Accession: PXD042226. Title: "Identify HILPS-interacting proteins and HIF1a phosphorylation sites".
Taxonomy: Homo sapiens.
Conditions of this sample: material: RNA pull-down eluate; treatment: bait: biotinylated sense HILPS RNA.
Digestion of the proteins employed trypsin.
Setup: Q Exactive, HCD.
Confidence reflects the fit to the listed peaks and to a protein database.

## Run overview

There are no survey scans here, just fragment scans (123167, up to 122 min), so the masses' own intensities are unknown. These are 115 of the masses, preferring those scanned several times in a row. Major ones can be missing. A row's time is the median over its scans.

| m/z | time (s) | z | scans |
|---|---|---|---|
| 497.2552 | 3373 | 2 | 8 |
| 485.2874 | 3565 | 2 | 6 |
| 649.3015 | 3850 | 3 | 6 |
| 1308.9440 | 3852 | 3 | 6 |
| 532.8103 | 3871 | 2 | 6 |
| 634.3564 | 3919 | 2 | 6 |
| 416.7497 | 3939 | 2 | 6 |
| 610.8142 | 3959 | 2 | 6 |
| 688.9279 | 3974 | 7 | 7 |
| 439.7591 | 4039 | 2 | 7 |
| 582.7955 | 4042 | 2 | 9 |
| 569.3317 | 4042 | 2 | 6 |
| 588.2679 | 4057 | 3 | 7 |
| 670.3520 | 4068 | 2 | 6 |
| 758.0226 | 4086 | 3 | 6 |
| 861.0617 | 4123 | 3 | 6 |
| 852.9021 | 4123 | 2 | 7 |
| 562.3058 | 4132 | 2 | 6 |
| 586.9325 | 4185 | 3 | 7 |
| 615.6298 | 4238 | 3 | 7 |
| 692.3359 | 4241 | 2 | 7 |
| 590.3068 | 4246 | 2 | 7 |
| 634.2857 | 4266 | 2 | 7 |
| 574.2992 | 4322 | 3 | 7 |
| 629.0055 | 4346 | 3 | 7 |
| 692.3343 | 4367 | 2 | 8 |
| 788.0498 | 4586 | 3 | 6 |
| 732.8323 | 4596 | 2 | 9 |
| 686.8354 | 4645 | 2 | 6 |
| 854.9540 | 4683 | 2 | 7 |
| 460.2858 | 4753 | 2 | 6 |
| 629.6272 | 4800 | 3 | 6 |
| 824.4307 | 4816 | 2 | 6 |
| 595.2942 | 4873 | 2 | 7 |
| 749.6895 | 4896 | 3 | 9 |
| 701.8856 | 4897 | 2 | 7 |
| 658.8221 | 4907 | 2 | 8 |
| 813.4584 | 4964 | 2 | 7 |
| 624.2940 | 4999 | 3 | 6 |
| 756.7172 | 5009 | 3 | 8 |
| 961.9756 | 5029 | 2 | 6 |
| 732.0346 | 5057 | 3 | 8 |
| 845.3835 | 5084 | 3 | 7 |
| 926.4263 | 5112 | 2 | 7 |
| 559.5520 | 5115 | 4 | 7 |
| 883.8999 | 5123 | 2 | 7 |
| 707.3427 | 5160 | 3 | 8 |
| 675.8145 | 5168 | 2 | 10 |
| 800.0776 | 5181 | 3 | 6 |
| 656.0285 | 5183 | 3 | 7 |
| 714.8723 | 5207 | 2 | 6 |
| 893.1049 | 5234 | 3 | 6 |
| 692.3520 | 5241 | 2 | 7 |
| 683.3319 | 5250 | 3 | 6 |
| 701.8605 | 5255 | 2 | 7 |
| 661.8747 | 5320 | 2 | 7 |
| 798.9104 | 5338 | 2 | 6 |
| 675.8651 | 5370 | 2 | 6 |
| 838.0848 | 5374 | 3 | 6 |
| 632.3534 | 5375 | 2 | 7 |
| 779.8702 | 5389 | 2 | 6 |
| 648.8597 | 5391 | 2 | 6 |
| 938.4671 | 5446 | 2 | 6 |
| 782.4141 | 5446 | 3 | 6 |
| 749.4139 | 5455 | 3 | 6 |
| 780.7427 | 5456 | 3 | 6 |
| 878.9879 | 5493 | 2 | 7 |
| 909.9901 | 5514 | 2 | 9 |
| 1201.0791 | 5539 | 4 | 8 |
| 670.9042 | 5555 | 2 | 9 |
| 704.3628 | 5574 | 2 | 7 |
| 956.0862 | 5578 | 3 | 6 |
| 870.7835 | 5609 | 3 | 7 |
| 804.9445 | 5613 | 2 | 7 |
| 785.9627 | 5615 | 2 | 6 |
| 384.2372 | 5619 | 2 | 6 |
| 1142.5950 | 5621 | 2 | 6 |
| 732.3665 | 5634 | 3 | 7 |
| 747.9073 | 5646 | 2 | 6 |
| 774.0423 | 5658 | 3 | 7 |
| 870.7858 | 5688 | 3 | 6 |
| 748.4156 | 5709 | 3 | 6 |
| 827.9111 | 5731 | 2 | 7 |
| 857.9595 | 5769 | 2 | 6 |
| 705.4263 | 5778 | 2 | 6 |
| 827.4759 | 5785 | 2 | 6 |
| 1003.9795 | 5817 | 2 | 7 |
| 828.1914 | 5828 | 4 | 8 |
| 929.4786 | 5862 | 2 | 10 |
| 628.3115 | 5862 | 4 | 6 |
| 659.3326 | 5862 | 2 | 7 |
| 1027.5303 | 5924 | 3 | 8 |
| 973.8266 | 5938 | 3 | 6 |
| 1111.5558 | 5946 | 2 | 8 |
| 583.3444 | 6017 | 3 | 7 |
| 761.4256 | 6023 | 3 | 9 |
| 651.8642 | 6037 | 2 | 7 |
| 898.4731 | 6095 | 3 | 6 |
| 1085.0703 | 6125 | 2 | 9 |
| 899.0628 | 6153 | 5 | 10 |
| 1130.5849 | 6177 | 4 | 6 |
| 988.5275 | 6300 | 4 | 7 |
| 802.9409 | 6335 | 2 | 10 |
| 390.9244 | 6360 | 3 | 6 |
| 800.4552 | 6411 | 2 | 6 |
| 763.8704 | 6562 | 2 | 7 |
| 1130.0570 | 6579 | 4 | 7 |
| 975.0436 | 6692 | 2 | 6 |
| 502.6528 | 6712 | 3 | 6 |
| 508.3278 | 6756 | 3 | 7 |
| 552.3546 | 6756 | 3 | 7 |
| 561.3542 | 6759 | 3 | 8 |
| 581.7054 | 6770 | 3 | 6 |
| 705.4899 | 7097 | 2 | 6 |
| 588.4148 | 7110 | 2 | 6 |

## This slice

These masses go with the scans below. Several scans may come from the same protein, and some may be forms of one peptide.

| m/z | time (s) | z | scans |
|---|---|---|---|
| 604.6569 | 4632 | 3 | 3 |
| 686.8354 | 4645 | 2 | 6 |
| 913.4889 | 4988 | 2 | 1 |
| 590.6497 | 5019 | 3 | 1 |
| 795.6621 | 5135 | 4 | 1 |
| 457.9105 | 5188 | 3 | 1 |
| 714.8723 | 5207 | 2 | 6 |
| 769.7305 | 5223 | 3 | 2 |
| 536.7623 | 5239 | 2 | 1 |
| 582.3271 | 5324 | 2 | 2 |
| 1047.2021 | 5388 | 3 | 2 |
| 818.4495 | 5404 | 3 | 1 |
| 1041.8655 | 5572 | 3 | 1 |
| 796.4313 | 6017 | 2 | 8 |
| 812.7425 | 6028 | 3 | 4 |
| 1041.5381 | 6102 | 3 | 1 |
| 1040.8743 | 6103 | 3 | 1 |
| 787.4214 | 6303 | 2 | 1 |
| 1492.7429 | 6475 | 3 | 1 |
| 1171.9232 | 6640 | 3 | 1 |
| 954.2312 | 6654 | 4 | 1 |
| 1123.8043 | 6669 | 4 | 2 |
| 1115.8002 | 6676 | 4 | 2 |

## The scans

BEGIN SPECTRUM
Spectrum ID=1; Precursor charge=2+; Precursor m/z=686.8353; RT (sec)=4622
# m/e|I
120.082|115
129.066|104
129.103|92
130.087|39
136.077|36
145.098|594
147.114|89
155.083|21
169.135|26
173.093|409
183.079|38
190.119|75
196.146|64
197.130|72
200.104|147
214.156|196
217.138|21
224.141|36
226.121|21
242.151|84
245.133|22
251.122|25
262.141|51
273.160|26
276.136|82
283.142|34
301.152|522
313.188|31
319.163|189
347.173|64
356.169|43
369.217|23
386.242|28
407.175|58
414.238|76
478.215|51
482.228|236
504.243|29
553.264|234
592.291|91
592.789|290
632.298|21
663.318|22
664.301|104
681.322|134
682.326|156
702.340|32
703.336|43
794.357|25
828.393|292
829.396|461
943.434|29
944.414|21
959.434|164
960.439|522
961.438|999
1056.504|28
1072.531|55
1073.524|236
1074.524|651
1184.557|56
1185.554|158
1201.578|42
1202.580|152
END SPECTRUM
Proposed sequence: TAQIMFQAYGDK (confidence 99%)
From: Acetyl-CoA carboxylase 1 (ACACA, Q13085)
Identified fragments: a2 (145.098); b3 (301.152); b2 (173.093); y7 (828.393); y4 (482.228); y5 (553.264); y3 (319.163); y8 (959.434); y6 (681.322); imm(F) (120.082); y6-NH3 (664.301); y1-H2O (129.103); y1 (147.114); b4 (414.238); internal FQA (347.173); internal MFQ (407.175); internal MFQA (478.215); y2 (262.141); y1-NH3 (130.087); imm(Y) (136.077); b3-H2O (283.142); internal AQI (313.188); a4 (386.242); a3 (273.160); y6-H2O (663.318); b2-H2O (155.083)

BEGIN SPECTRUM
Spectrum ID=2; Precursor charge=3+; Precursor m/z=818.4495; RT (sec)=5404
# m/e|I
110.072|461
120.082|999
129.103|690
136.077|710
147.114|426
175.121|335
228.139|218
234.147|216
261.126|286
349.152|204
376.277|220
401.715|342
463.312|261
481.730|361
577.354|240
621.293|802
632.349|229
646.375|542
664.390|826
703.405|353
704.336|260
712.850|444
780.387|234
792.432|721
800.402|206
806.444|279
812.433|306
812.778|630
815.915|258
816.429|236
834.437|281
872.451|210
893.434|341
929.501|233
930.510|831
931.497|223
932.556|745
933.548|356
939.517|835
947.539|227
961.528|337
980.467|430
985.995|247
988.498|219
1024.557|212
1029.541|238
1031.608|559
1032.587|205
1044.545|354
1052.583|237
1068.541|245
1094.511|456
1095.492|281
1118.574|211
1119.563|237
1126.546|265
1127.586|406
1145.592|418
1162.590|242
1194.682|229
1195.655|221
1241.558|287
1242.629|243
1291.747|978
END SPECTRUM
Proposed sequence: QGPLHGMLINTPYVTKDLLQSK (confidence 90%)
From: Acetyl-CoA carboxylase 1 (ACACA, Q13085)
Identified fragments: y11 (1291.747); b9-NH3 (930.510); y8 (932.556); imm(Y) (136.077); y1-H2O (129.103); precursor-NH3(3+) (812.778); y9 (1031.608); y11(2+) (646.375); imm(H) (110.072); y1 (147.114); b11-NH3 (1145.592); b10-NH3 (1044.545); y6 (703.405); b8 (834.437); a8 (806.444); b7-NH3 (704.336); b12-NH3 (1242.629); b8-H2O (816.429); b9-H2O (929.501); y10 (1194.682); b9 (947.539); y2 (234.147)

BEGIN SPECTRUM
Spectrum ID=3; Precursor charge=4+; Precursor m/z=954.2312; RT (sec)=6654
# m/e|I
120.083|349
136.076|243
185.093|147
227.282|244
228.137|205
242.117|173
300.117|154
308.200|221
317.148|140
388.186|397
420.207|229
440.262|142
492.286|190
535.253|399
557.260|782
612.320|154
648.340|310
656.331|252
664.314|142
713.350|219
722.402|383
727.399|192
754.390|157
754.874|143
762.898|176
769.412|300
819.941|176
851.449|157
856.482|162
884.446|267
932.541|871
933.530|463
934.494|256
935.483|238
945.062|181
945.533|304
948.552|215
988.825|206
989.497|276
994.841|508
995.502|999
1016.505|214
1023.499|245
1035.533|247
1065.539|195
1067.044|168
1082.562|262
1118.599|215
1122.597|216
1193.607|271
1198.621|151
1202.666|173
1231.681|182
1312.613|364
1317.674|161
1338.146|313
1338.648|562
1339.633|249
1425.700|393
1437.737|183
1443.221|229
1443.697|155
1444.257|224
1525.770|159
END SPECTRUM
Proposed sequence: STQAFLPSPPLPSDMLTYTELVLDDQGQLVHMNR (confidence 90%)
From: Acetyl-CoA carboxylase 1 (ACACA, Q13085)
Identified fragments: y4 (557.260); y23(2+) iso1 (1338.648); y26(3+) (994.841); b5 (535.253); b4 (388.186); y12 (1425.700); y11 (1312.613); imm(F) (120.083); y23(2+) (1338.146); b6 (648.340); y6 (769.412); y9 (1082.562); y16(2+) (934.494); y5 (656.331); imm(Y) (136.076); y3 (420.207); y25(2+) (1443.221); internal PPL (308.200); y12(2+) (713.350); b11-NH3 (1122.597); y9-NH3 (1065.539); internal PSPPL (492.286); y13(2+) (762.898); b3-NH3 (300.117); b3 (317.148)

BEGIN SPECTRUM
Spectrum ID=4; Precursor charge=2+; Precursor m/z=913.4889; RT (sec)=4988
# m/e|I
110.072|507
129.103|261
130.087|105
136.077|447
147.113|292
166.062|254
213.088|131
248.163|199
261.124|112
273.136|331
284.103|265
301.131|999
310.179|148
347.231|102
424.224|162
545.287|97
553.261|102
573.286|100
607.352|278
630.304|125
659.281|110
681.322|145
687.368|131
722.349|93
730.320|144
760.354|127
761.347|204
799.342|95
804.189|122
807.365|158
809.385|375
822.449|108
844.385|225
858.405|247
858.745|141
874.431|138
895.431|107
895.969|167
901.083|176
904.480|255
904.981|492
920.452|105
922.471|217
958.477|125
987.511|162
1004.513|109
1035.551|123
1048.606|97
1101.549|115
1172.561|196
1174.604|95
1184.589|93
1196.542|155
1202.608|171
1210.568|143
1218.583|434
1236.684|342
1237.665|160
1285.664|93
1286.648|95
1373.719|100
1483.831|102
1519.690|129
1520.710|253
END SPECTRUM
Proposed sequence: (+57.02)-QGPLHGMLINTPYVTK (confidence 25%)
From: Acetyl-CoA carboxylase 1 (ACACA, Q13085), if the peptide is right
Identified fragments: imm(H) (110.072); precursor-NH3(2+) (904.981); imm(Y) (136.077); y11 (1236.684); y1 (147.113); y5 (607.352); y1-H2O (129.103); precursor-H2O(2+) (904.480); b7-NH3 (761.347); y2 (248.163); b11-NH3 (1202.608); b9-NH3 (987.511); b8-NH3 (874.431); y12(2+) (687.368); b7-H2O (760.354); b6-NH3 (630.304); b10-NH3 (1101.549); y7 (822.449); y1-NH3 (130.087); y3 (347.231); b5-NH3 (573.286); y12 (1373.719); y9 (1048.606)

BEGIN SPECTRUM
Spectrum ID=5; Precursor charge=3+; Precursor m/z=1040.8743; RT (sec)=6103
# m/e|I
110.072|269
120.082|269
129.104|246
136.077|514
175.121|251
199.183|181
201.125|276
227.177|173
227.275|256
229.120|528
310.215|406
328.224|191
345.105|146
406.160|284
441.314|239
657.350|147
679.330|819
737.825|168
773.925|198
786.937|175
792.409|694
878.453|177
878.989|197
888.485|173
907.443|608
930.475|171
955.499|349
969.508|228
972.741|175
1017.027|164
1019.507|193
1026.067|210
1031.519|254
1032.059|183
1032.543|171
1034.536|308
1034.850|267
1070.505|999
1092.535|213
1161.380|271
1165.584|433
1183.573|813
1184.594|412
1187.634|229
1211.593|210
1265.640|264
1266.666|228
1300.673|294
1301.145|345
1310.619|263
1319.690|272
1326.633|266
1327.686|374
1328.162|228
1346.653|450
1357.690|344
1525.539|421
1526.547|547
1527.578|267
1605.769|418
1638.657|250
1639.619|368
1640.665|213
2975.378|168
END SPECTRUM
Proposed sequence: DLLQSKRFQAQSLGTTYIYDIPEMFR (confidence 90%)
From: Acetyl-CoA carboxylase 1 (ACACA, Q13085)
Identified fragments: y8 (1070.505); y5 (679.330); y9 (1183.573); y6 (792.409); y7 (907.443); b2 (229.120); imm(Y) (136.077); y10 (1346.653); y9-H2O (1165.584); y13 (1605.769); a2 (201.125); imm(F) (120.082); precursor-H2O(3+) (1034.850); y1 (175.121); b17(2+) (969.508); b18(2+) (1026.067); b16-H2O(2+) (878.989); internal LL-CO (199.183); b14(2+) (786.937); internal LL (227.177)

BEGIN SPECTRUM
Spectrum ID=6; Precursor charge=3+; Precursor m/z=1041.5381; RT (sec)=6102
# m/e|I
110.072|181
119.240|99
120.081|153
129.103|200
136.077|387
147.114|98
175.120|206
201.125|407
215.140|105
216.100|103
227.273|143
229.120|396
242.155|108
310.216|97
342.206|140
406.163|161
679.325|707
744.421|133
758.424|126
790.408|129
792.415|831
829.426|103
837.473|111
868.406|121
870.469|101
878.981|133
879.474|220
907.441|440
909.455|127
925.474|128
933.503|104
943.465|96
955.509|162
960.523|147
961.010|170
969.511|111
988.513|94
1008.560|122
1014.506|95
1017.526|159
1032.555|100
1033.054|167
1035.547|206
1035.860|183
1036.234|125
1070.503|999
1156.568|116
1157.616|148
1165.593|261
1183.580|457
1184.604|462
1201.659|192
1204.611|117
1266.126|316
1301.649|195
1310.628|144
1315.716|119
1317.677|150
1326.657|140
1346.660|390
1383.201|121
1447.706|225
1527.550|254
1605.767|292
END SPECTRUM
Proposed sequence: DLLQSKRFQAQSLGTTYIYDIPEMFR at M+2 (confidence 90%)
From: Acetyl-CoA carboxylase 1 (ACACA, Q13085)
Identified fragments: y8 (1070.503); y6 (792.415); y5 (679.325); y9 (1183.580); y7 (907.441); a2 (201.125); b2 (229.120); y10 (1346.660); imm(Y) (136.077); y13 (1605.767); y9-H2O (1165.593); y11 (1447.706); b16-NH3(2+) (879.474); y1 (175.120); b17-NH3(2+) (961.010); b18-NH3(2+) (1017.526); imm(F) (120.081); y22-NH3(2+) (1317.677); b17-H2O(2+) (960.523); b3 (342.206); b16-H2O(2+) (878.981); b13(2+) (758.424); b11 (1315.716); b20-NH3(2+) (1156.568); b15(2+) (837.473); b17(2+) (969.511); internal QS (216.100)

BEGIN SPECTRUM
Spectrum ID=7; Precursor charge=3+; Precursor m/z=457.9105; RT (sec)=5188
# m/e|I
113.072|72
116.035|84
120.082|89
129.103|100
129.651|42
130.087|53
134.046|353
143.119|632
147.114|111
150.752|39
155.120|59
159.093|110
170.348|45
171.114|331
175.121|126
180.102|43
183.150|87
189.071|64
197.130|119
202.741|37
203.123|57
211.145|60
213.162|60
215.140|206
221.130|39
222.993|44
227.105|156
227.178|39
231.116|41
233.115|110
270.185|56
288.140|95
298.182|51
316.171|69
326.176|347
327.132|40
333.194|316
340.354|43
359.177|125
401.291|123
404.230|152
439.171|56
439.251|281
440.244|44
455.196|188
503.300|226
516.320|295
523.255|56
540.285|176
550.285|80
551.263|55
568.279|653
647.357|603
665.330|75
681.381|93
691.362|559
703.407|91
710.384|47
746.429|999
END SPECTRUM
Proposed sequence: LPGGNEIGMVAWK (confidence 99%)
From: Acetyl-CoA carboxylase 1 (ACACA, Q13085)
Identified fragments: b6 (568.279); y6 (691.362); y2 (333.194); y4 (503.300); y3 (404.230); internal GMVA (359.177); y1 (147.114); imm(W) (159.093); y1-H2O (129.103); internal GMV (288.140); a2 (183.150); y2-NH3 (316.171); b2 (211.145); y1-NH3 (130.087)
Probably mixed in: AVVMDLLR [z=2] - b2 (171.114); y1 (175.121); b3 (270.185); y3 (401.291); y4 (516.320); y5 (647.357); y6 (746.429)

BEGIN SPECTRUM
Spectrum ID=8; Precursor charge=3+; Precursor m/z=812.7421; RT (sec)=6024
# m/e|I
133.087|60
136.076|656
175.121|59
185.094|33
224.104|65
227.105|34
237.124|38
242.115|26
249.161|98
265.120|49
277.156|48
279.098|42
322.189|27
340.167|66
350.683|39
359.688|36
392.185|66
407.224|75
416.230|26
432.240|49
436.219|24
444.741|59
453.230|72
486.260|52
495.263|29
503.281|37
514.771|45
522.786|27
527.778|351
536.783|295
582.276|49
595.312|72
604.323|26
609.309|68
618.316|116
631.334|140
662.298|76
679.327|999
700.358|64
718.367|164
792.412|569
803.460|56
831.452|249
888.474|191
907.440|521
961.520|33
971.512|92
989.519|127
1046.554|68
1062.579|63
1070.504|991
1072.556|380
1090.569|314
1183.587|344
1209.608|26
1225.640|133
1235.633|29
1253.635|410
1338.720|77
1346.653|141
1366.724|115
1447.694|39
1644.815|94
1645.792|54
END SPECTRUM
Against scan 5, the neutral mass is about 684.40 Da lighter. The peaks in common include scan 5's y1, y5, y6, y7, y8, y9 and y10. Moved by the same mass, divided by the ion's charge: scan 5's b14(2+) to 444.741 (b8(2+) here).
Proposed sequence: RFQAQSLGTTYIYDIPEMFR (confidence 99%)
From: Acetyl-CoA carboxylase 1 (ACACA, Q13085)
Identified fragments: y5 (679.327); y8 (1070.504); imm(Y) (136.076); y6 (792.412); y7 (907.440); b11 (1253.635); b10-H2O (1072.556); y9 (1183.587); b10 (1090.569); b10-H2O(2+) (536.783); b7 (831.452); b8 (888.474); b6 (718.367); y10 (1346.653); b5 (631.334); a11 (1225.640); b9 (989.519); b11-H2O(2+) (618.316); b12 (1366.724); internal YI-CO (249.161); b14 (1644.815); b9-H2O (971.512); a12 (1338.720); y5-NH3 (662.298); b7-H2O(2+) (407.224); y3 (453.230); y5(2+) (340.167); internal IYD (392.185); b6-H2O (700.358); a10 (1062.579); b8(2+) (444.741); y1 (175.121); a7 (803.460); b9-H2O(2+) (486.260); internal TY (265.120); y4 (582.276); b3 (432.240); internal YI (277.156); internal YD (279.098); y11 (1447.694); b6-H2O(2+) (350.683); internal TY-CO (237.124); b6(2+) (359.688); internal PE (227.105); b11-H2O (1235.633); b9(2+) (495.263); y2 (322.189); b7(2+) (416.230)

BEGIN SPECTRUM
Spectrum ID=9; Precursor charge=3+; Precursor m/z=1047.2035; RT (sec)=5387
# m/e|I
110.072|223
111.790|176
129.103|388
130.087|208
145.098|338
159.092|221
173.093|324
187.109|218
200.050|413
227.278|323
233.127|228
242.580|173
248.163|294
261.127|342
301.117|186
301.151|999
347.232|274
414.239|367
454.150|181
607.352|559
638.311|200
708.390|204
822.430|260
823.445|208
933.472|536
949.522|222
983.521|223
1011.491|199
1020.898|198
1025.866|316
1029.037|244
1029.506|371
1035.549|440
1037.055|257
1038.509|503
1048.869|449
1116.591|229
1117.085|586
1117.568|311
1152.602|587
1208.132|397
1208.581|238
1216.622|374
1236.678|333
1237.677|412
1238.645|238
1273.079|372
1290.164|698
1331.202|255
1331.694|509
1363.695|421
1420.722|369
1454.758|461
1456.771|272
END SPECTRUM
Against scan 1, this peptide measures about 1766.93 Da heavier. Shared peaks include scan 1's b2, b3 and b4.
Proposed sequence: TAQIM(+15.99)FQAYGDKQ(+0.98)GPLHGMLINTPYVTK (confidence 75%); alternatively TAQIM(+15.99)FQAYGDKQGPLHGMLIN(+0.98)TPYVTK (confidence 10%)
Positional isomers that this scan does not fully resolve.
From: Acetyl-CoA carboxylase 1 (ACACA, Q13085)
Identified fragments for the first candidate: b3 (301.151); y23(2+) (1290.164); y21(2+) (1152.602); y20(2+) (1117.085); y5 (607.352); y19(2+) (1035.549); y24(2+) (1363.695); y11 iso1 (1237.677); y1-H2O (129.103); y22(2+) (1216.622); b4 (414.239); internal IM(+15.99) (261.127); a2 (145.098); y11 (1236.678); b2 (173.093); precursor-CH4SO(3+) (1025.866); y2 (248.163); y3 (347.232); imm(H) (110.072); y17(2+) (949.522); y1-NH3 (130.087)

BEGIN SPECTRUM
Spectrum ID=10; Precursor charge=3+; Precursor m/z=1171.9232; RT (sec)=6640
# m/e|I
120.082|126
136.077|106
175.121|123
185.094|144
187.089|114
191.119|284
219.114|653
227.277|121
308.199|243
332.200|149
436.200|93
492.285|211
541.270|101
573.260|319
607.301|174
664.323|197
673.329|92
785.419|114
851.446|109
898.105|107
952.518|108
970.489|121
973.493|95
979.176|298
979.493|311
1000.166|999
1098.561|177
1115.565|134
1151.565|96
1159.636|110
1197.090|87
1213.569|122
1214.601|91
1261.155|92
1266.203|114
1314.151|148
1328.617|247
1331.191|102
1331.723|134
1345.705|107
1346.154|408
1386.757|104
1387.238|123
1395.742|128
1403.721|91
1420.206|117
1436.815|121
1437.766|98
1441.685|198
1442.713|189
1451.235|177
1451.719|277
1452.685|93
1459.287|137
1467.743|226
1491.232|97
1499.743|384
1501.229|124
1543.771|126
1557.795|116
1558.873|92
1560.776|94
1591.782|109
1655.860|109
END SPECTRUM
Proposed sequence: AFLPSPPLPSDMLTYTELVLDDQGQLVHM(+15.99)NR (confidence 98%)
From: Acetyl-CoA carboxylase 1 (ACACA, Q13085)
Identified fragments: b2 (219.114); y23(2+) (1346.154); y26(2+) (1499.743); y4 (573.260); a2 (191.119); y11 (1328.617); internal PPL (308.199); b14 (1467.743); internal PSPPL (492.285); y12 (1441.685); y25-NH3(2+) (1442.713); y25(2+) (1451.235); y9 (1098.561); y10(2+) (607.301); b3 (332.200); y23-CH4SO(2+) (1314.151); internal PS (185.094); imm(F) (120.082); y1 (175.121); y10 (1213.569); y8 (970.489); y6 (785.419); y28(2+) (1591.782); imm(Y) (136.077); y9-NH3(2+) (541.270); y26-NH3(2+) (1491.232); y3 (436.200)

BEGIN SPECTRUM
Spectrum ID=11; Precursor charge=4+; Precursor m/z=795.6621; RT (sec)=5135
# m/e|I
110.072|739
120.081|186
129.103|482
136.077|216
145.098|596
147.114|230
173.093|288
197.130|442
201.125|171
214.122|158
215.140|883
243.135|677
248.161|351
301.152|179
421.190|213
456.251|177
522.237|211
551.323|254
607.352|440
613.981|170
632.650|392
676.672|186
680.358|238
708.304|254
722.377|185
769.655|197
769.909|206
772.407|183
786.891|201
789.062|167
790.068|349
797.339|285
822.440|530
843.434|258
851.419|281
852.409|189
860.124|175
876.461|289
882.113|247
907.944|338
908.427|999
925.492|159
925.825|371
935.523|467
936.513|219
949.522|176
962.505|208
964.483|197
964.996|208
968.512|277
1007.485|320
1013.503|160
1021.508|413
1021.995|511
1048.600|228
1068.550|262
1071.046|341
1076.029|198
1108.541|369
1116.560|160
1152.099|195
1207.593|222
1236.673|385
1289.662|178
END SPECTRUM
Proposed sequence: TAQIM(+57.02)FQAYGDKQGPLHGMLINTPYVTK (confidence 20%); alternatively TAQIMFQAYGDKQGPLH(+57.02)GMLINTPYVTK (confidence 10%)
Positional isomers that this scan does not fully resolve.
From: Acetyl-CoA carboxylase 1 (ACACA, Q13085), if the peptide is right
Identified fragments for the first candidate: imm(H) (110.072); a2 (145.098); y7 (822.440); y1-H2O (129.103); y8 (935.523); y5 (607.352); y11 (1236.673); y2 (248.161); y16-NH3(2+) (876.461); b2 (173.093); y1 (147.114); y9 (1048.600); y22-NH3(2+) (1207.593); imm(Y) (136.077); y21(2+) (1152.099); imm(F) (120.081); b3 (301.152); y23(2+) (1289.662); y23(3+) (860.124); y20(2+) (1116.560)

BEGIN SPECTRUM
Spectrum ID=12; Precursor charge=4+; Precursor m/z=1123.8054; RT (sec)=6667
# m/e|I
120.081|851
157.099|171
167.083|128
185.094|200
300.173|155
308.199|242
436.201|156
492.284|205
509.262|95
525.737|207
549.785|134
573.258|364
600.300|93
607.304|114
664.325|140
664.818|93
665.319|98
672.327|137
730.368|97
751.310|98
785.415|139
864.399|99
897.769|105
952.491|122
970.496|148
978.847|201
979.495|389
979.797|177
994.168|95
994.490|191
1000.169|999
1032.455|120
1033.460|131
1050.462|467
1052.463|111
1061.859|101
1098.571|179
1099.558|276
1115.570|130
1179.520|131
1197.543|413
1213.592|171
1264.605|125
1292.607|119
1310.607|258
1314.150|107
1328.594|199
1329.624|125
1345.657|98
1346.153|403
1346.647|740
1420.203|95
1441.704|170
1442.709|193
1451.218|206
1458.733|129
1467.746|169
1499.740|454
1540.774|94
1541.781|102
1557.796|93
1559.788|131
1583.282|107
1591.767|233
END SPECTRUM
Compared with scan 10, the neutral mass is about 978.44 Da heavier. The peaks in common include that scan's y9, y10, y10(2+), y11, y12, y23(2+), y25(2+) and y26(2+). Moved by the same mass: scan 10's b2 to 1197.543 (b10 here).
Proposed sequence: LWESM(+15.99)STQAFLPSPPLPSDMLTYTELVLDDQGQLVHM(+15.99)NR (confidence 90%)
From: Acetyl-CoA carboxylase 1 (ACACA, Q13085)
Identified fragments: y26(3+) (1000.169); imm(F) (120.081); y23(2+) iso1 (1346.647); b9 (1050.462); y26(2+) (1499.740); b10 (1197.543); y23(2+) (1346.153); y4 (573.258); b11 (1310.607); internal PPL (308.199); b14 (1591.767); y25(2+) (1451.218); internal PSPPL (492.284); internal PS (185.094); y11 (1328.594); y25-NH3(2+) (1442.709); y9 (1098.571); y10 (1213.592); internal PS-CO (157.099); y12 (1441.704); y26-CH4SO(2+) (1467.746); y3 (436.201); b2 (300.173); y8 (970.496); y6 (785.415); y5 (672.327); y9(2+) (549.785); b9-H2O iso1 (1033.460); b10-H2O (1179.520); internal PS-H2O (167.083); y11-CH4SO (1264.605); b9-H2O (1032.455); b11-H2O (1292.607); y10(2+) (607.304); y23-CH4SO(2+) (1314.150); y28-NH3(2+) (1583.282); y23(3+) (897.769); y13 iso1 (1541.781); y11(2+) iso1 (665.319); y4-CH4SO (509.262); y13 (1540.774); y11(2+) (664.818)

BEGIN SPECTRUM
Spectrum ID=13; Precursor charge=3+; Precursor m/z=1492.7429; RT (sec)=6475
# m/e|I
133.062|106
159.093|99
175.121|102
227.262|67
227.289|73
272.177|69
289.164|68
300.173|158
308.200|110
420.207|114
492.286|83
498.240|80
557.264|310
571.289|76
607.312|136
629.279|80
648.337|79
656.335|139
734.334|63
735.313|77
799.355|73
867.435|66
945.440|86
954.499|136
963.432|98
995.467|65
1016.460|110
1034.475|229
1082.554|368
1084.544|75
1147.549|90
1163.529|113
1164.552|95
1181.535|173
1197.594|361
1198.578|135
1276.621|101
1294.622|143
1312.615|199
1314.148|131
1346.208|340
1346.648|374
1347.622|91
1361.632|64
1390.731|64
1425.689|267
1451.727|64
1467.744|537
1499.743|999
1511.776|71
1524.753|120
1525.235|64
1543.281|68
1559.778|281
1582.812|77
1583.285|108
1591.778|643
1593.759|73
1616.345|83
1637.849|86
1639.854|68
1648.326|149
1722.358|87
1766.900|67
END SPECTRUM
Compared with scan 12, the neutral mass is about 15.99 Da lighter. The peaks in common include scan 12's b2 and y26(2+). Moved by the same mass: that scan's b9 to 1034.475, b10 to 1181.535, b11 to 1294.622, y3 to 420.207, y4 to 557.264.
Proposed sequence: LWESMSTQAFLPSPPLPSDM(+15.99)LTYTELVLDDQGQLVHMNR (confidence 90%)
From: Acetyl-CoA carboxylase 1 (ACACA, Q13085)
Identified fragments: y26(2+) (1499.743); y28(2+) (1591.778); y26-CH4SO(2+) (1467.744); y9 (1082.554); y10 (1197.594); y4 (557.264); y12 (1425.689); b9 (1034.475); y11 (1312.615); b10 (1181.535); b2 (300.173); y29(2+) (1648.326); b11 (1294.622); y5 (656.335); internal PPLPSD (607.312); y8 (954.499); y13 (1524.753); y3 (420.207); b10-H2O (1163.529); internal PPL (308.200); b9-H2O (1016.460); y28-NH3(2+) (1583.285); y1 (175.121); b11-H2O (1276.621); imm(W) (159.093); b8 (963.432); y14 (1637.849); internal PSPPL (492.286); b4-H2O (498.240); b5-H2O (629.279); a2 (272.177); y27(2+) (1543.281); y2 (289.164); y15 (1766.900); b6 (734.334)

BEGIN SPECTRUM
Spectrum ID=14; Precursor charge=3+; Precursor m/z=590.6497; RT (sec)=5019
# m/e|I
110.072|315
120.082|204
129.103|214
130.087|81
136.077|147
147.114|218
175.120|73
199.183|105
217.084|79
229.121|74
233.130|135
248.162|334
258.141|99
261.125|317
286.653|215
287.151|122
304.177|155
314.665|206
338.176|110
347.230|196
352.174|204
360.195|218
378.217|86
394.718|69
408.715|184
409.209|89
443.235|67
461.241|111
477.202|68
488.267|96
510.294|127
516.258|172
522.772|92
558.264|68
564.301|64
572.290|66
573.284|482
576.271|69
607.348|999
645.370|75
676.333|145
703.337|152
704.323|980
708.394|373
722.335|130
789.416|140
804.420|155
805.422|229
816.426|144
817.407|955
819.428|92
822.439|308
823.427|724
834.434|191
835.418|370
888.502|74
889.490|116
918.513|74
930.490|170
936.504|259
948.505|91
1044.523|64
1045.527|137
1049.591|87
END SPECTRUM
Proposed sequence: QGPLHGMLIN(+0.98)TPYVTK (confidence 85%)
From: Acetyl-CoA carboxylase 1 (ACACA, Q13085)
Identified fragments: y5 (607.348); b7-NH3 (704.323); b8-NH3 (817.407); y7 (823.427); b6-NH3 (573.284); y6 (708.394); y2 (248.162); internal PY (261.125); imm(H) (110.072); y8 (936.504); y7-H2O (805.422); y1 (147.114); internal PYV (360.195); b6-H2O(2+) (286.653); y1-H2O (129.103); b7-H2O(2+) (352.174); y3 (347.230); b8 (834.434); b8-H2O(2+) (408.715); b5-NH3 (516.258); b9-NH3 (930.490); y5(2+) (304.177); b7-H2O (703.337); imm(Y) (136.077); b8-H2O (816.426); b10-NH3 (1045.527); internal PY-CO (233.130); y4 (510.294); internal TPYV (461.241); b5-H2O(2+) (258.141); b10-H2O(2+) (522.772); b8-NH3(2+) (409.209); y9 (1049.591); b4-H2O (378.217); y1-NH3 (130.087); internal N(+0.98)T (217.084); internal IN(+0.98) (229.121); internal N(+0.98)TPY (477.202); b6-H2O (572.290); b10-H2O (1044.523)

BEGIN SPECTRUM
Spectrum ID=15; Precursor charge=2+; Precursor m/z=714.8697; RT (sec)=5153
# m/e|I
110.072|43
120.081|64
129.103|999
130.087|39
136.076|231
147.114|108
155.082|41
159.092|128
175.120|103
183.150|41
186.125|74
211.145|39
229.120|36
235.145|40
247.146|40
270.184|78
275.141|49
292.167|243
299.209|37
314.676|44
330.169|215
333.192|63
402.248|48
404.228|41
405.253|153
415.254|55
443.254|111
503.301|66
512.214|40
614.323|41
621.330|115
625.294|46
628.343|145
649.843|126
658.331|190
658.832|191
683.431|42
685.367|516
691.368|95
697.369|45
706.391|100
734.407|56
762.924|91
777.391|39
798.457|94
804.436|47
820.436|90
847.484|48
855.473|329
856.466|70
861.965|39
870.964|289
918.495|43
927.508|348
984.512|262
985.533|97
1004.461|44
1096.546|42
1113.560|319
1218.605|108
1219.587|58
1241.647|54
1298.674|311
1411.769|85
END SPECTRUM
Proposed sequence: LPGGNE(+57.02)IGMVAWK (confidence 35%)
From: Acetyl-CoA carboxylase 1 (ACACA, Q13085), if the peptide is right
Identified fragments: y1-H2O (129.103); y12(2+) iso1 (658.832); y12(2+) (658.331); imm(W) (159.092); y11 (1218.605); y1 (147.114); y6 (691.368); y4 (503.301); y2 (333.192); y7 (804.436); b6 (625.294); b11 (1096.546); y3 (404.228); a2 (183.150); y1-NH3 (130.087); b8-H2O (777.391); b2 (211.145)

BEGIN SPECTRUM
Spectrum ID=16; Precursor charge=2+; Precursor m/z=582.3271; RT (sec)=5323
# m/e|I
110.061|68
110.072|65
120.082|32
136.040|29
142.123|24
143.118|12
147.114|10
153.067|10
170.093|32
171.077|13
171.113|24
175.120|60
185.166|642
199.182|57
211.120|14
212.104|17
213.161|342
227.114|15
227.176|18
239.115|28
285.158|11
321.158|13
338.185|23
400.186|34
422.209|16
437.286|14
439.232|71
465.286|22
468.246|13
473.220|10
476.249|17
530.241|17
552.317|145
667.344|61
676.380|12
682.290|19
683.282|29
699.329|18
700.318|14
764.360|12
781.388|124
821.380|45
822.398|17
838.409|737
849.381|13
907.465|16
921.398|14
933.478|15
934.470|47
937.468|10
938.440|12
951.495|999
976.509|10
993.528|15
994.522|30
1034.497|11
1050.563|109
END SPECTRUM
Proposed sequence: IVIGNDITYR (confidence 99%)
From: Acetyl-CoA carboxylase 1 (ACACA, Q13085)
Identified fragments: y8 (951.495); y7 (838.409); a2 (185.166); b2 (213.161); y4 (552.317); y6 (781.388); y9 (1050.563); y3 (439.232); y5 (667.344); y1 (175.120); y8-NH3 (934.470); y7-NH3 (821.380); internal IGND (400.186); internal IG (171.113); y2 (338.185); y8(2+) (476.249); y3-NH3 (422.209); y8-H2O (933.478); y2-NH3 (321.158); y6-NH3 (764.360); internal IG-CO (143.118); internal IGN (285.158)

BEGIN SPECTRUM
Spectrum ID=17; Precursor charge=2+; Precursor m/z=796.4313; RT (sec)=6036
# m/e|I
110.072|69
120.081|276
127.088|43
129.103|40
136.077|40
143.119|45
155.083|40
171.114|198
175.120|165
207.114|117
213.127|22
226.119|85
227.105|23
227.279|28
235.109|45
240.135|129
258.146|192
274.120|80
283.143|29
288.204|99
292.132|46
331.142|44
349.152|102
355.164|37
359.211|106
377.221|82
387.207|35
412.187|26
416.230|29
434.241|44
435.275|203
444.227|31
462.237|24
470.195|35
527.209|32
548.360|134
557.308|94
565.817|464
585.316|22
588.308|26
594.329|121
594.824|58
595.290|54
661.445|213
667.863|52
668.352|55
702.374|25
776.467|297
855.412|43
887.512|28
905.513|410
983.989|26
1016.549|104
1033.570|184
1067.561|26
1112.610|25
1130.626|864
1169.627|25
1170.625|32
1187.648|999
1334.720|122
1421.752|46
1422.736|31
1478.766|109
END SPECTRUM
Proposed sequence: IGSFGPQEDLLFLR (confidence 99%)
From: Acetyl-CoA carboxylase 1 (ACACA, Q13085)
Identified fragments: y10 (1187.648); y9 (1130.626); y9(2+) (565.817); y7 (905.513); y6 (776.467); imm(F) (120.081); y5 (661.445); y3 (435.275); b2 (171.114); b3 (258.146); y8 (1033.570); y1 (175.120); y4 (548.360); b3-H2O (240.135); y11 (1334.720); y10(2+) (594.329); internal SF-CO (207.114); y13 (1478.766); y8-NH3 (1016.549); internal GSFG (349.152); y2 (288.204); y9-NH3(2+) (557.308); internal PQ (226.119); internal GSF-H2O (274.120); y11(2+) (667.863); internal GSF (292.132); y12 (1421.752); internal SF (235.109); a2 (143.119); a5 (434.241); internal GP-CO (127.088); internal GP (155.083); internal PQE (355.164); b4-H2O (387.207); y10-NH3 (1170.625); b5-H2O (444.227); internal GPQ (283.143); internal GPQE (412.187); y9-H2O (1112.610); y12-H2O(2+) (702.374); b5 (462.237)

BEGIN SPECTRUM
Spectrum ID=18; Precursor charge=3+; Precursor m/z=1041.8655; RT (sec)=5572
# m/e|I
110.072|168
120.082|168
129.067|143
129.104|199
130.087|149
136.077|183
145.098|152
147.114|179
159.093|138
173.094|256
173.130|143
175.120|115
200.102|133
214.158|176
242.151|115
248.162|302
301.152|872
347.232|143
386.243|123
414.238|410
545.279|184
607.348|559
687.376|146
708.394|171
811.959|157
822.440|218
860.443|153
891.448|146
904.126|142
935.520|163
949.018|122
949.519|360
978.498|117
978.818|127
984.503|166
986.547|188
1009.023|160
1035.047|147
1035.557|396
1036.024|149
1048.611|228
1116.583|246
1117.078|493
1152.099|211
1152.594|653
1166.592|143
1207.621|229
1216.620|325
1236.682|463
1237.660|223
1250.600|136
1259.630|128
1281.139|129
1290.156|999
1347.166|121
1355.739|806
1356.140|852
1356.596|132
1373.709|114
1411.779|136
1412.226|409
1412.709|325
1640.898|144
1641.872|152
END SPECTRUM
Against scan 14, this peptide measures about 1353.65 Da heavier. The peaks in common include that scan's y1, y2, y3, y5 and y6.
Proposed sequence: TAQIMFQAYGDKQ(+0.98)GPLHGMLINTPYVTK (confidence 85%)
From: Acetyl-CoA carboxylase 1 (ACACA, Q13085)
Identified fragments: y23(2+) (1290.156); b3 (301.152); y12-H2O (1355.739); y21(2+) (1152.594); y5 (607.348); y20(2+) (1117.078); y11 (1236.682); b4 (414.238); y25(2+) (1412.226); y19(2+) (1035.557); y17(2+) (949.519); y22(2+) (1216.620); y2 (248.162); b2 (173.094); y22-H2O(2+) (1207.621); y9 (1048.611); y7 (822.440); y1-H2O (129.104); b5 (545.279); imm(Y) (136.077); y1 (147.114); internal QI-CO (214.158); y6 (708.394); imm(F) (120.082); imm(H) (110.072); y26(3+) (984.503); y8 (935.520); a2 (145.098); y1-NH3 (130.087); b8 (891.448); y12(2+) (687.376); y15 (1640.898); y3 (347.232); b23-NH3(2+) (1250.600); internal AQ (200.102); y23-H2O(2+) (1281.139); a4 (386.243); y24-NH3(2+) (1347.166); internal QI (242.151)

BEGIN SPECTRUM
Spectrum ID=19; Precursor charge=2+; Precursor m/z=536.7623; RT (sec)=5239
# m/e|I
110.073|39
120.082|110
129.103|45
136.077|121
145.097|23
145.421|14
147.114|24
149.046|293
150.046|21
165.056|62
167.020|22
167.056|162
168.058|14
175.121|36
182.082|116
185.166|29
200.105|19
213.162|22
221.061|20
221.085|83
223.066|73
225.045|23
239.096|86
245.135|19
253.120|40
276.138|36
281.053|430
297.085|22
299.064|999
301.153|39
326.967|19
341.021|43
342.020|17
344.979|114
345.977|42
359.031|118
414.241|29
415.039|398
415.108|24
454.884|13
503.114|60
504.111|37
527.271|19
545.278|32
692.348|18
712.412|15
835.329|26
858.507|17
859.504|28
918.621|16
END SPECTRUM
Compared with scan 1, the neutral mass is about 300.15 Da lighter. Recurring here: scan 1's b3 and b4. Shifted by that mass: that scan's y4 to 182.082 (y1 here), y5 to 253.120 (y2 here).
Proposed sequence: TAQIMFQAY (confidence 90%)
From: Acetyl-CoA carboxylase 1 (ACACA, Q13085)
Identified fragments: imm(Y) (136.077); y1 (182.082); imm(F) (120.082); y2 (253.120); b3 (301.153); b5 (545.278); b4 (414.241); a2 (145.097); b5-H2O (527.271); b6 (692.348)

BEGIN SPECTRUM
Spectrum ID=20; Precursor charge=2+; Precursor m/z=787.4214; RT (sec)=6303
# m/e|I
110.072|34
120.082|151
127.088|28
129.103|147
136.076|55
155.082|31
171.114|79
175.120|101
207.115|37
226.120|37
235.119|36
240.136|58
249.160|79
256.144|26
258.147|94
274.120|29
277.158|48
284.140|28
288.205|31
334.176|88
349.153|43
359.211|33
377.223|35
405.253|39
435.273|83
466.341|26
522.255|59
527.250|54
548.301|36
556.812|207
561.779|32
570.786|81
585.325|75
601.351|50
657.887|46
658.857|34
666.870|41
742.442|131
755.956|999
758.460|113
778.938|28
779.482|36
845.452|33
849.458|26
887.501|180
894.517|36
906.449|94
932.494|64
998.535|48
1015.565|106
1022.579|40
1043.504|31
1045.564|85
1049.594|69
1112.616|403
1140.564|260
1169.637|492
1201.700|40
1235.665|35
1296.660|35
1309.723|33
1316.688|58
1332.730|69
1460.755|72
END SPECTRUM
Against scan 17, this peptide measures about 18.02 Da lighter. Recurring here: that scan's b2, b3, y1, y2 and y3. Moved by the same mass, divided by the ion's charge: scan 17's y6 to 758.460, y7 to 887.501, y8 to 1015.565, y9 to 1112.616, y9(2+) to 556.812.
Proposed sequence: IGSFGPQED(-18.01)LLFLR (confidence 85%)
From: Acetyl-CoA carboxylase 1 (ACACA, Q13085)
Identified fragments: y10 (1169.637); y9 (1112.616); y9(2+) (556.812); y7 (887.501); imm(F) (120.082); y6 (758.460); y8 (1015.565); y1 (175.120); b3 (258.147); y3 (435.273); b2 (171.114); y10(2+) (585.325); y13 (1460.755); b3-H2O (240.136); y11 (1316.688); y8-NH3 (998.535); internal GSFG (349.153); internal PQ (226.120); y9-NH3(2+) (548.301); y11(2+) (658.857); y2 (288.205); internal GP (155.082); internal GP-CO (127.088)

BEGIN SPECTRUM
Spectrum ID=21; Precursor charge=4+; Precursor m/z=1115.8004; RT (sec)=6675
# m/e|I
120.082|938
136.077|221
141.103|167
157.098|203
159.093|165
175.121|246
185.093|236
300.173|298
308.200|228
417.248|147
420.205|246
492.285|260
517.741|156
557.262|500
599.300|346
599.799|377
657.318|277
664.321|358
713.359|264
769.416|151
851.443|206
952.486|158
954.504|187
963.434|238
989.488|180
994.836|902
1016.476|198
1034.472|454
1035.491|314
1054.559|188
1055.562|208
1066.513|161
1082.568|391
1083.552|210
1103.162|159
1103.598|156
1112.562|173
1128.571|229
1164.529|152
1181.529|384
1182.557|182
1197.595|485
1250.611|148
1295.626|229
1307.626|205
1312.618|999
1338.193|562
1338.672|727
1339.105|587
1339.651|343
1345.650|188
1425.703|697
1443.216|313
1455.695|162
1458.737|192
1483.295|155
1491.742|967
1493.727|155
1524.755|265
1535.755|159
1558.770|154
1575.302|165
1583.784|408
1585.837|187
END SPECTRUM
Against scan 13, the neutral mass is about 16.03 Da lighter. Shared peaks include that scan's y3, y4, y8, y9, y10, y11, y12 and y13. Moved by the same mass, divided by the ion's charge: scan 13's y26(2+) to 1491.742, y28(2+) to 1583.784.
Proposed sequence: LWESMSTQAFLPSPPLPSDMLTYTELVLDDQGQLVHMNR (confidence 90%)
From: Acetyl-CoA carboxylase 1 (ACACA, Q13085)
Identified fragments: y11 (1312.618); y26(2+) (1491.742); imm(F) (120.082); y26(3+) (994.836); y12 (1425.703); y4 (557.262); y10 (1197.595); b9 (1034.472); y28(2+) (1583.784); y9 (1082.568); b10 (1181.529); y10(2+) iso1 (599.799); y10(2+) (599.300); y25(2+) (1443.216); b2 (300.173); y13 (1524.755); y12(2+) (713.359); internal PSPPL (492.285); y1 (175.121); y3 (420.205); b8 (963.434); internal PS (185.093); internal PPL (308.200); imm(Y) (136.077); internal PS-CO (157.098); b9-H2O (1016.476); y8 (954.504); imm(W) (159.093); y28-NH3(2+) (1575.302); y18(2+) (1066.513); b10-NH3 (1164.529); y6 (769.416)

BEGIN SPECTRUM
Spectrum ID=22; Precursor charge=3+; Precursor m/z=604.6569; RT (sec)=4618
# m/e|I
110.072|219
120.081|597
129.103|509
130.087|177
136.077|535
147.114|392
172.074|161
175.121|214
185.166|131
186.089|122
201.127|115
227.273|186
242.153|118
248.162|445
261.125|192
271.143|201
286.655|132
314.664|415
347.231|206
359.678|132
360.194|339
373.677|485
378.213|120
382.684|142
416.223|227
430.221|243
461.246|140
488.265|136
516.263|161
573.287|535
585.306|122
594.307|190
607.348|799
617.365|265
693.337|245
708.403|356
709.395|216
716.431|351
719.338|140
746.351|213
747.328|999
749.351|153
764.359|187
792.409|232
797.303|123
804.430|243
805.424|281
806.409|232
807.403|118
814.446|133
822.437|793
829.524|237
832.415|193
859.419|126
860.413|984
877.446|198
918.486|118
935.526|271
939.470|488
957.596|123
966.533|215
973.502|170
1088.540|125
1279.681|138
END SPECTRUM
Proposed sequence: no confident match

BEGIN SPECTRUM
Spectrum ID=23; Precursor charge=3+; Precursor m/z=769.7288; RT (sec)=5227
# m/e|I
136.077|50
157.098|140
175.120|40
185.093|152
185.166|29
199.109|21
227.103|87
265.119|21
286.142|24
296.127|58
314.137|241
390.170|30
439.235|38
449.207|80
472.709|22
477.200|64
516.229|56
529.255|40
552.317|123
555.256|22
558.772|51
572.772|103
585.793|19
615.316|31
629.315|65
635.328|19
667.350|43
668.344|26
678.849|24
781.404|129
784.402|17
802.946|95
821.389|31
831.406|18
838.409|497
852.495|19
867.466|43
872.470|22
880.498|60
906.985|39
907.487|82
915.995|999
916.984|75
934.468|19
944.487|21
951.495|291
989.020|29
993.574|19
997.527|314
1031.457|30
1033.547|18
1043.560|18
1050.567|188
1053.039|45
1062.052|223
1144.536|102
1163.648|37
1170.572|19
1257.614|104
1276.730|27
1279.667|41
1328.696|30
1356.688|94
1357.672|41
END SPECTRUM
Against scan 16, this peptide measures about 1143.52 Da heavier. Shared peaks include scan 16's y1, y3, y4, y5, y7, y8 and y9. Shifted by that mass: that scan's b2 to 1356.688 (b12 here).
Proposed sequence: SPEYPEGRDIIVIGNDITYR (confidence 99%)
From: Acetyl-CoA carboxylase 1 (ACACA, Q13085)
Identified fragments: y16(2+) (915.995); y7 (838.409); y17(2+) (997.527); y8 (951.495); b3 (314.137); y18(2+) (1062.052); y9 (1050.567); b2 (185.093); a2 (157.098); y4 (552.317); b11 (1257.614); b10(2+) (572.772); b10 (1144.536); y14(2+) (802.946); b12 (1356.688); internal PE (227.103); y16-NH3(2+) (907.487); a4 (449.207); b11(2+) (629.315); b4 (477.200); b3-H2O (296.127); b9(2+) (516.229); imm(Y) (136.077); y18-H2O(2+) (1053.039); y5 (667.350); y15(2+) (867.466); y1 (175.120); y16-H2O(2+) (906.985); y3 (439.235); y10 (1163.648); y7-NH3 (821.389); a12 (1328.696); b9 (1031.457); internal PEY (390.170); y17-NH3(2+) (989.020); y11 (1276.730); internal PEGRDI (668.344); a3 (286.142); b12(2+) (678.849); internal PEGRD (555.256); internal PE-CO (199.109); internal TY (265.119); y8-NH3 (934.468); y9-NH3 (1033.547)

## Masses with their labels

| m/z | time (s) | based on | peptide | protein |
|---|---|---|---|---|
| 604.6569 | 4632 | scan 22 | unassigned | - |
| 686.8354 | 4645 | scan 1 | TAQIMFQAYGDK | ACACA |
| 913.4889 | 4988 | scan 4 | (+57.02)-QGPLHGMLINTPYVTK (only a guess) | ACACA, if the peptide is right |
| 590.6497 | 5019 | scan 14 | QGPLHGMLIN(+0.98)TPYVTK | ACACA |
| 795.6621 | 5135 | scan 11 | TAQIM(+57.02)FQAYGDKQGPLHGMLINTPYVTK (only a guess) | ACACA, if the peptide is right |
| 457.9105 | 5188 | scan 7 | LPGGNEIGMVAWK | ACACA |
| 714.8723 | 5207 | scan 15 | LPGGNE(+57.02)IGMVAWK (only a guess) | ACACA, if the peptide is right |
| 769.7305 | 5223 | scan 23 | SPEYPEGRDIIVIGNDITYR | ACACA |
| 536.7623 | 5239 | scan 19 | TAQIMFQAY | ACACA |
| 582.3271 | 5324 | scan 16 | IVIGNDITYR | ACACA |
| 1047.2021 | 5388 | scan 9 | TAQIM(+15.99)FQAYGDKQ(+0.98)GPLHGMLINTPYVTK (site uncertain) | ACACA |
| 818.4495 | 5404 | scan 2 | QGPLHGMLINTPYVTKDLLQSK | ACACA |
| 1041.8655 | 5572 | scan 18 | TAQIMFQAYGDKQ(+0.98)GPLHGMLINTPYVTK | ACACA |
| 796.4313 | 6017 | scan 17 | IGSFGPQEDLLFLR | ACACA |
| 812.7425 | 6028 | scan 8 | RFQAQSLGTTYIYDIPEMFR | ACACA |
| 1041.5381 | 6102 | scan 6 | DLLQSKRFQAQSLGTTYIYDIPEMFR at M+2 | ACACA |
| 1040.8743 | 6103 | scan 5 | DLLQSKRFQAQSLGTTYIYDIPEMFR | ACACA |
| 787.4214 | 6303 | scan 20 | IGSFGPQED(-18.01)LLFLR | ACACA |
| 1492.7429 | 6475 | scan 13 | LWESMSTQAFLPSPPLPSDM(+15.99)LTYTELVLDDQGQLVHMNR | ACACA |
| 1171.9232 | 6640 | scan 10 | AFLPSPPLPSDMLTYTELVLDDQGQLVHM(+15.99)NR | ACACA |
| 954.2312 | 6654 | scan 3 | STQAFLPSPPLPSDMLTYTELVLDDQGQLVHMNR | ACACA |
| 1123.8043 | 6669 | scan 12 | LWESM(+15.99)STQAFLPSPPLPSDMLTYTELVLDDQGQLVHM(+15.99)NR | ACACA |
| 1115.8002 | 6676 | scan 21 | LWESMSTQAFLPSPPLPSDMLTYTELVLDDQGQLVHMNR | ACACA |

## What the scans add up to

- Scans 1, 2, 3, 5, 6, 7, 8, 9, 10, 12, 13, 14, 16, 17, 18, 19, 20, 21 and 23: 14 peptides of Acetyl-CoA carboxylase 1 (ACACA, Q13085). These scans cover residues 1553-1606, 1612-1663 and 1668-1701 of its 2346 residues. Scans 4, 11 and 15 may belong here too.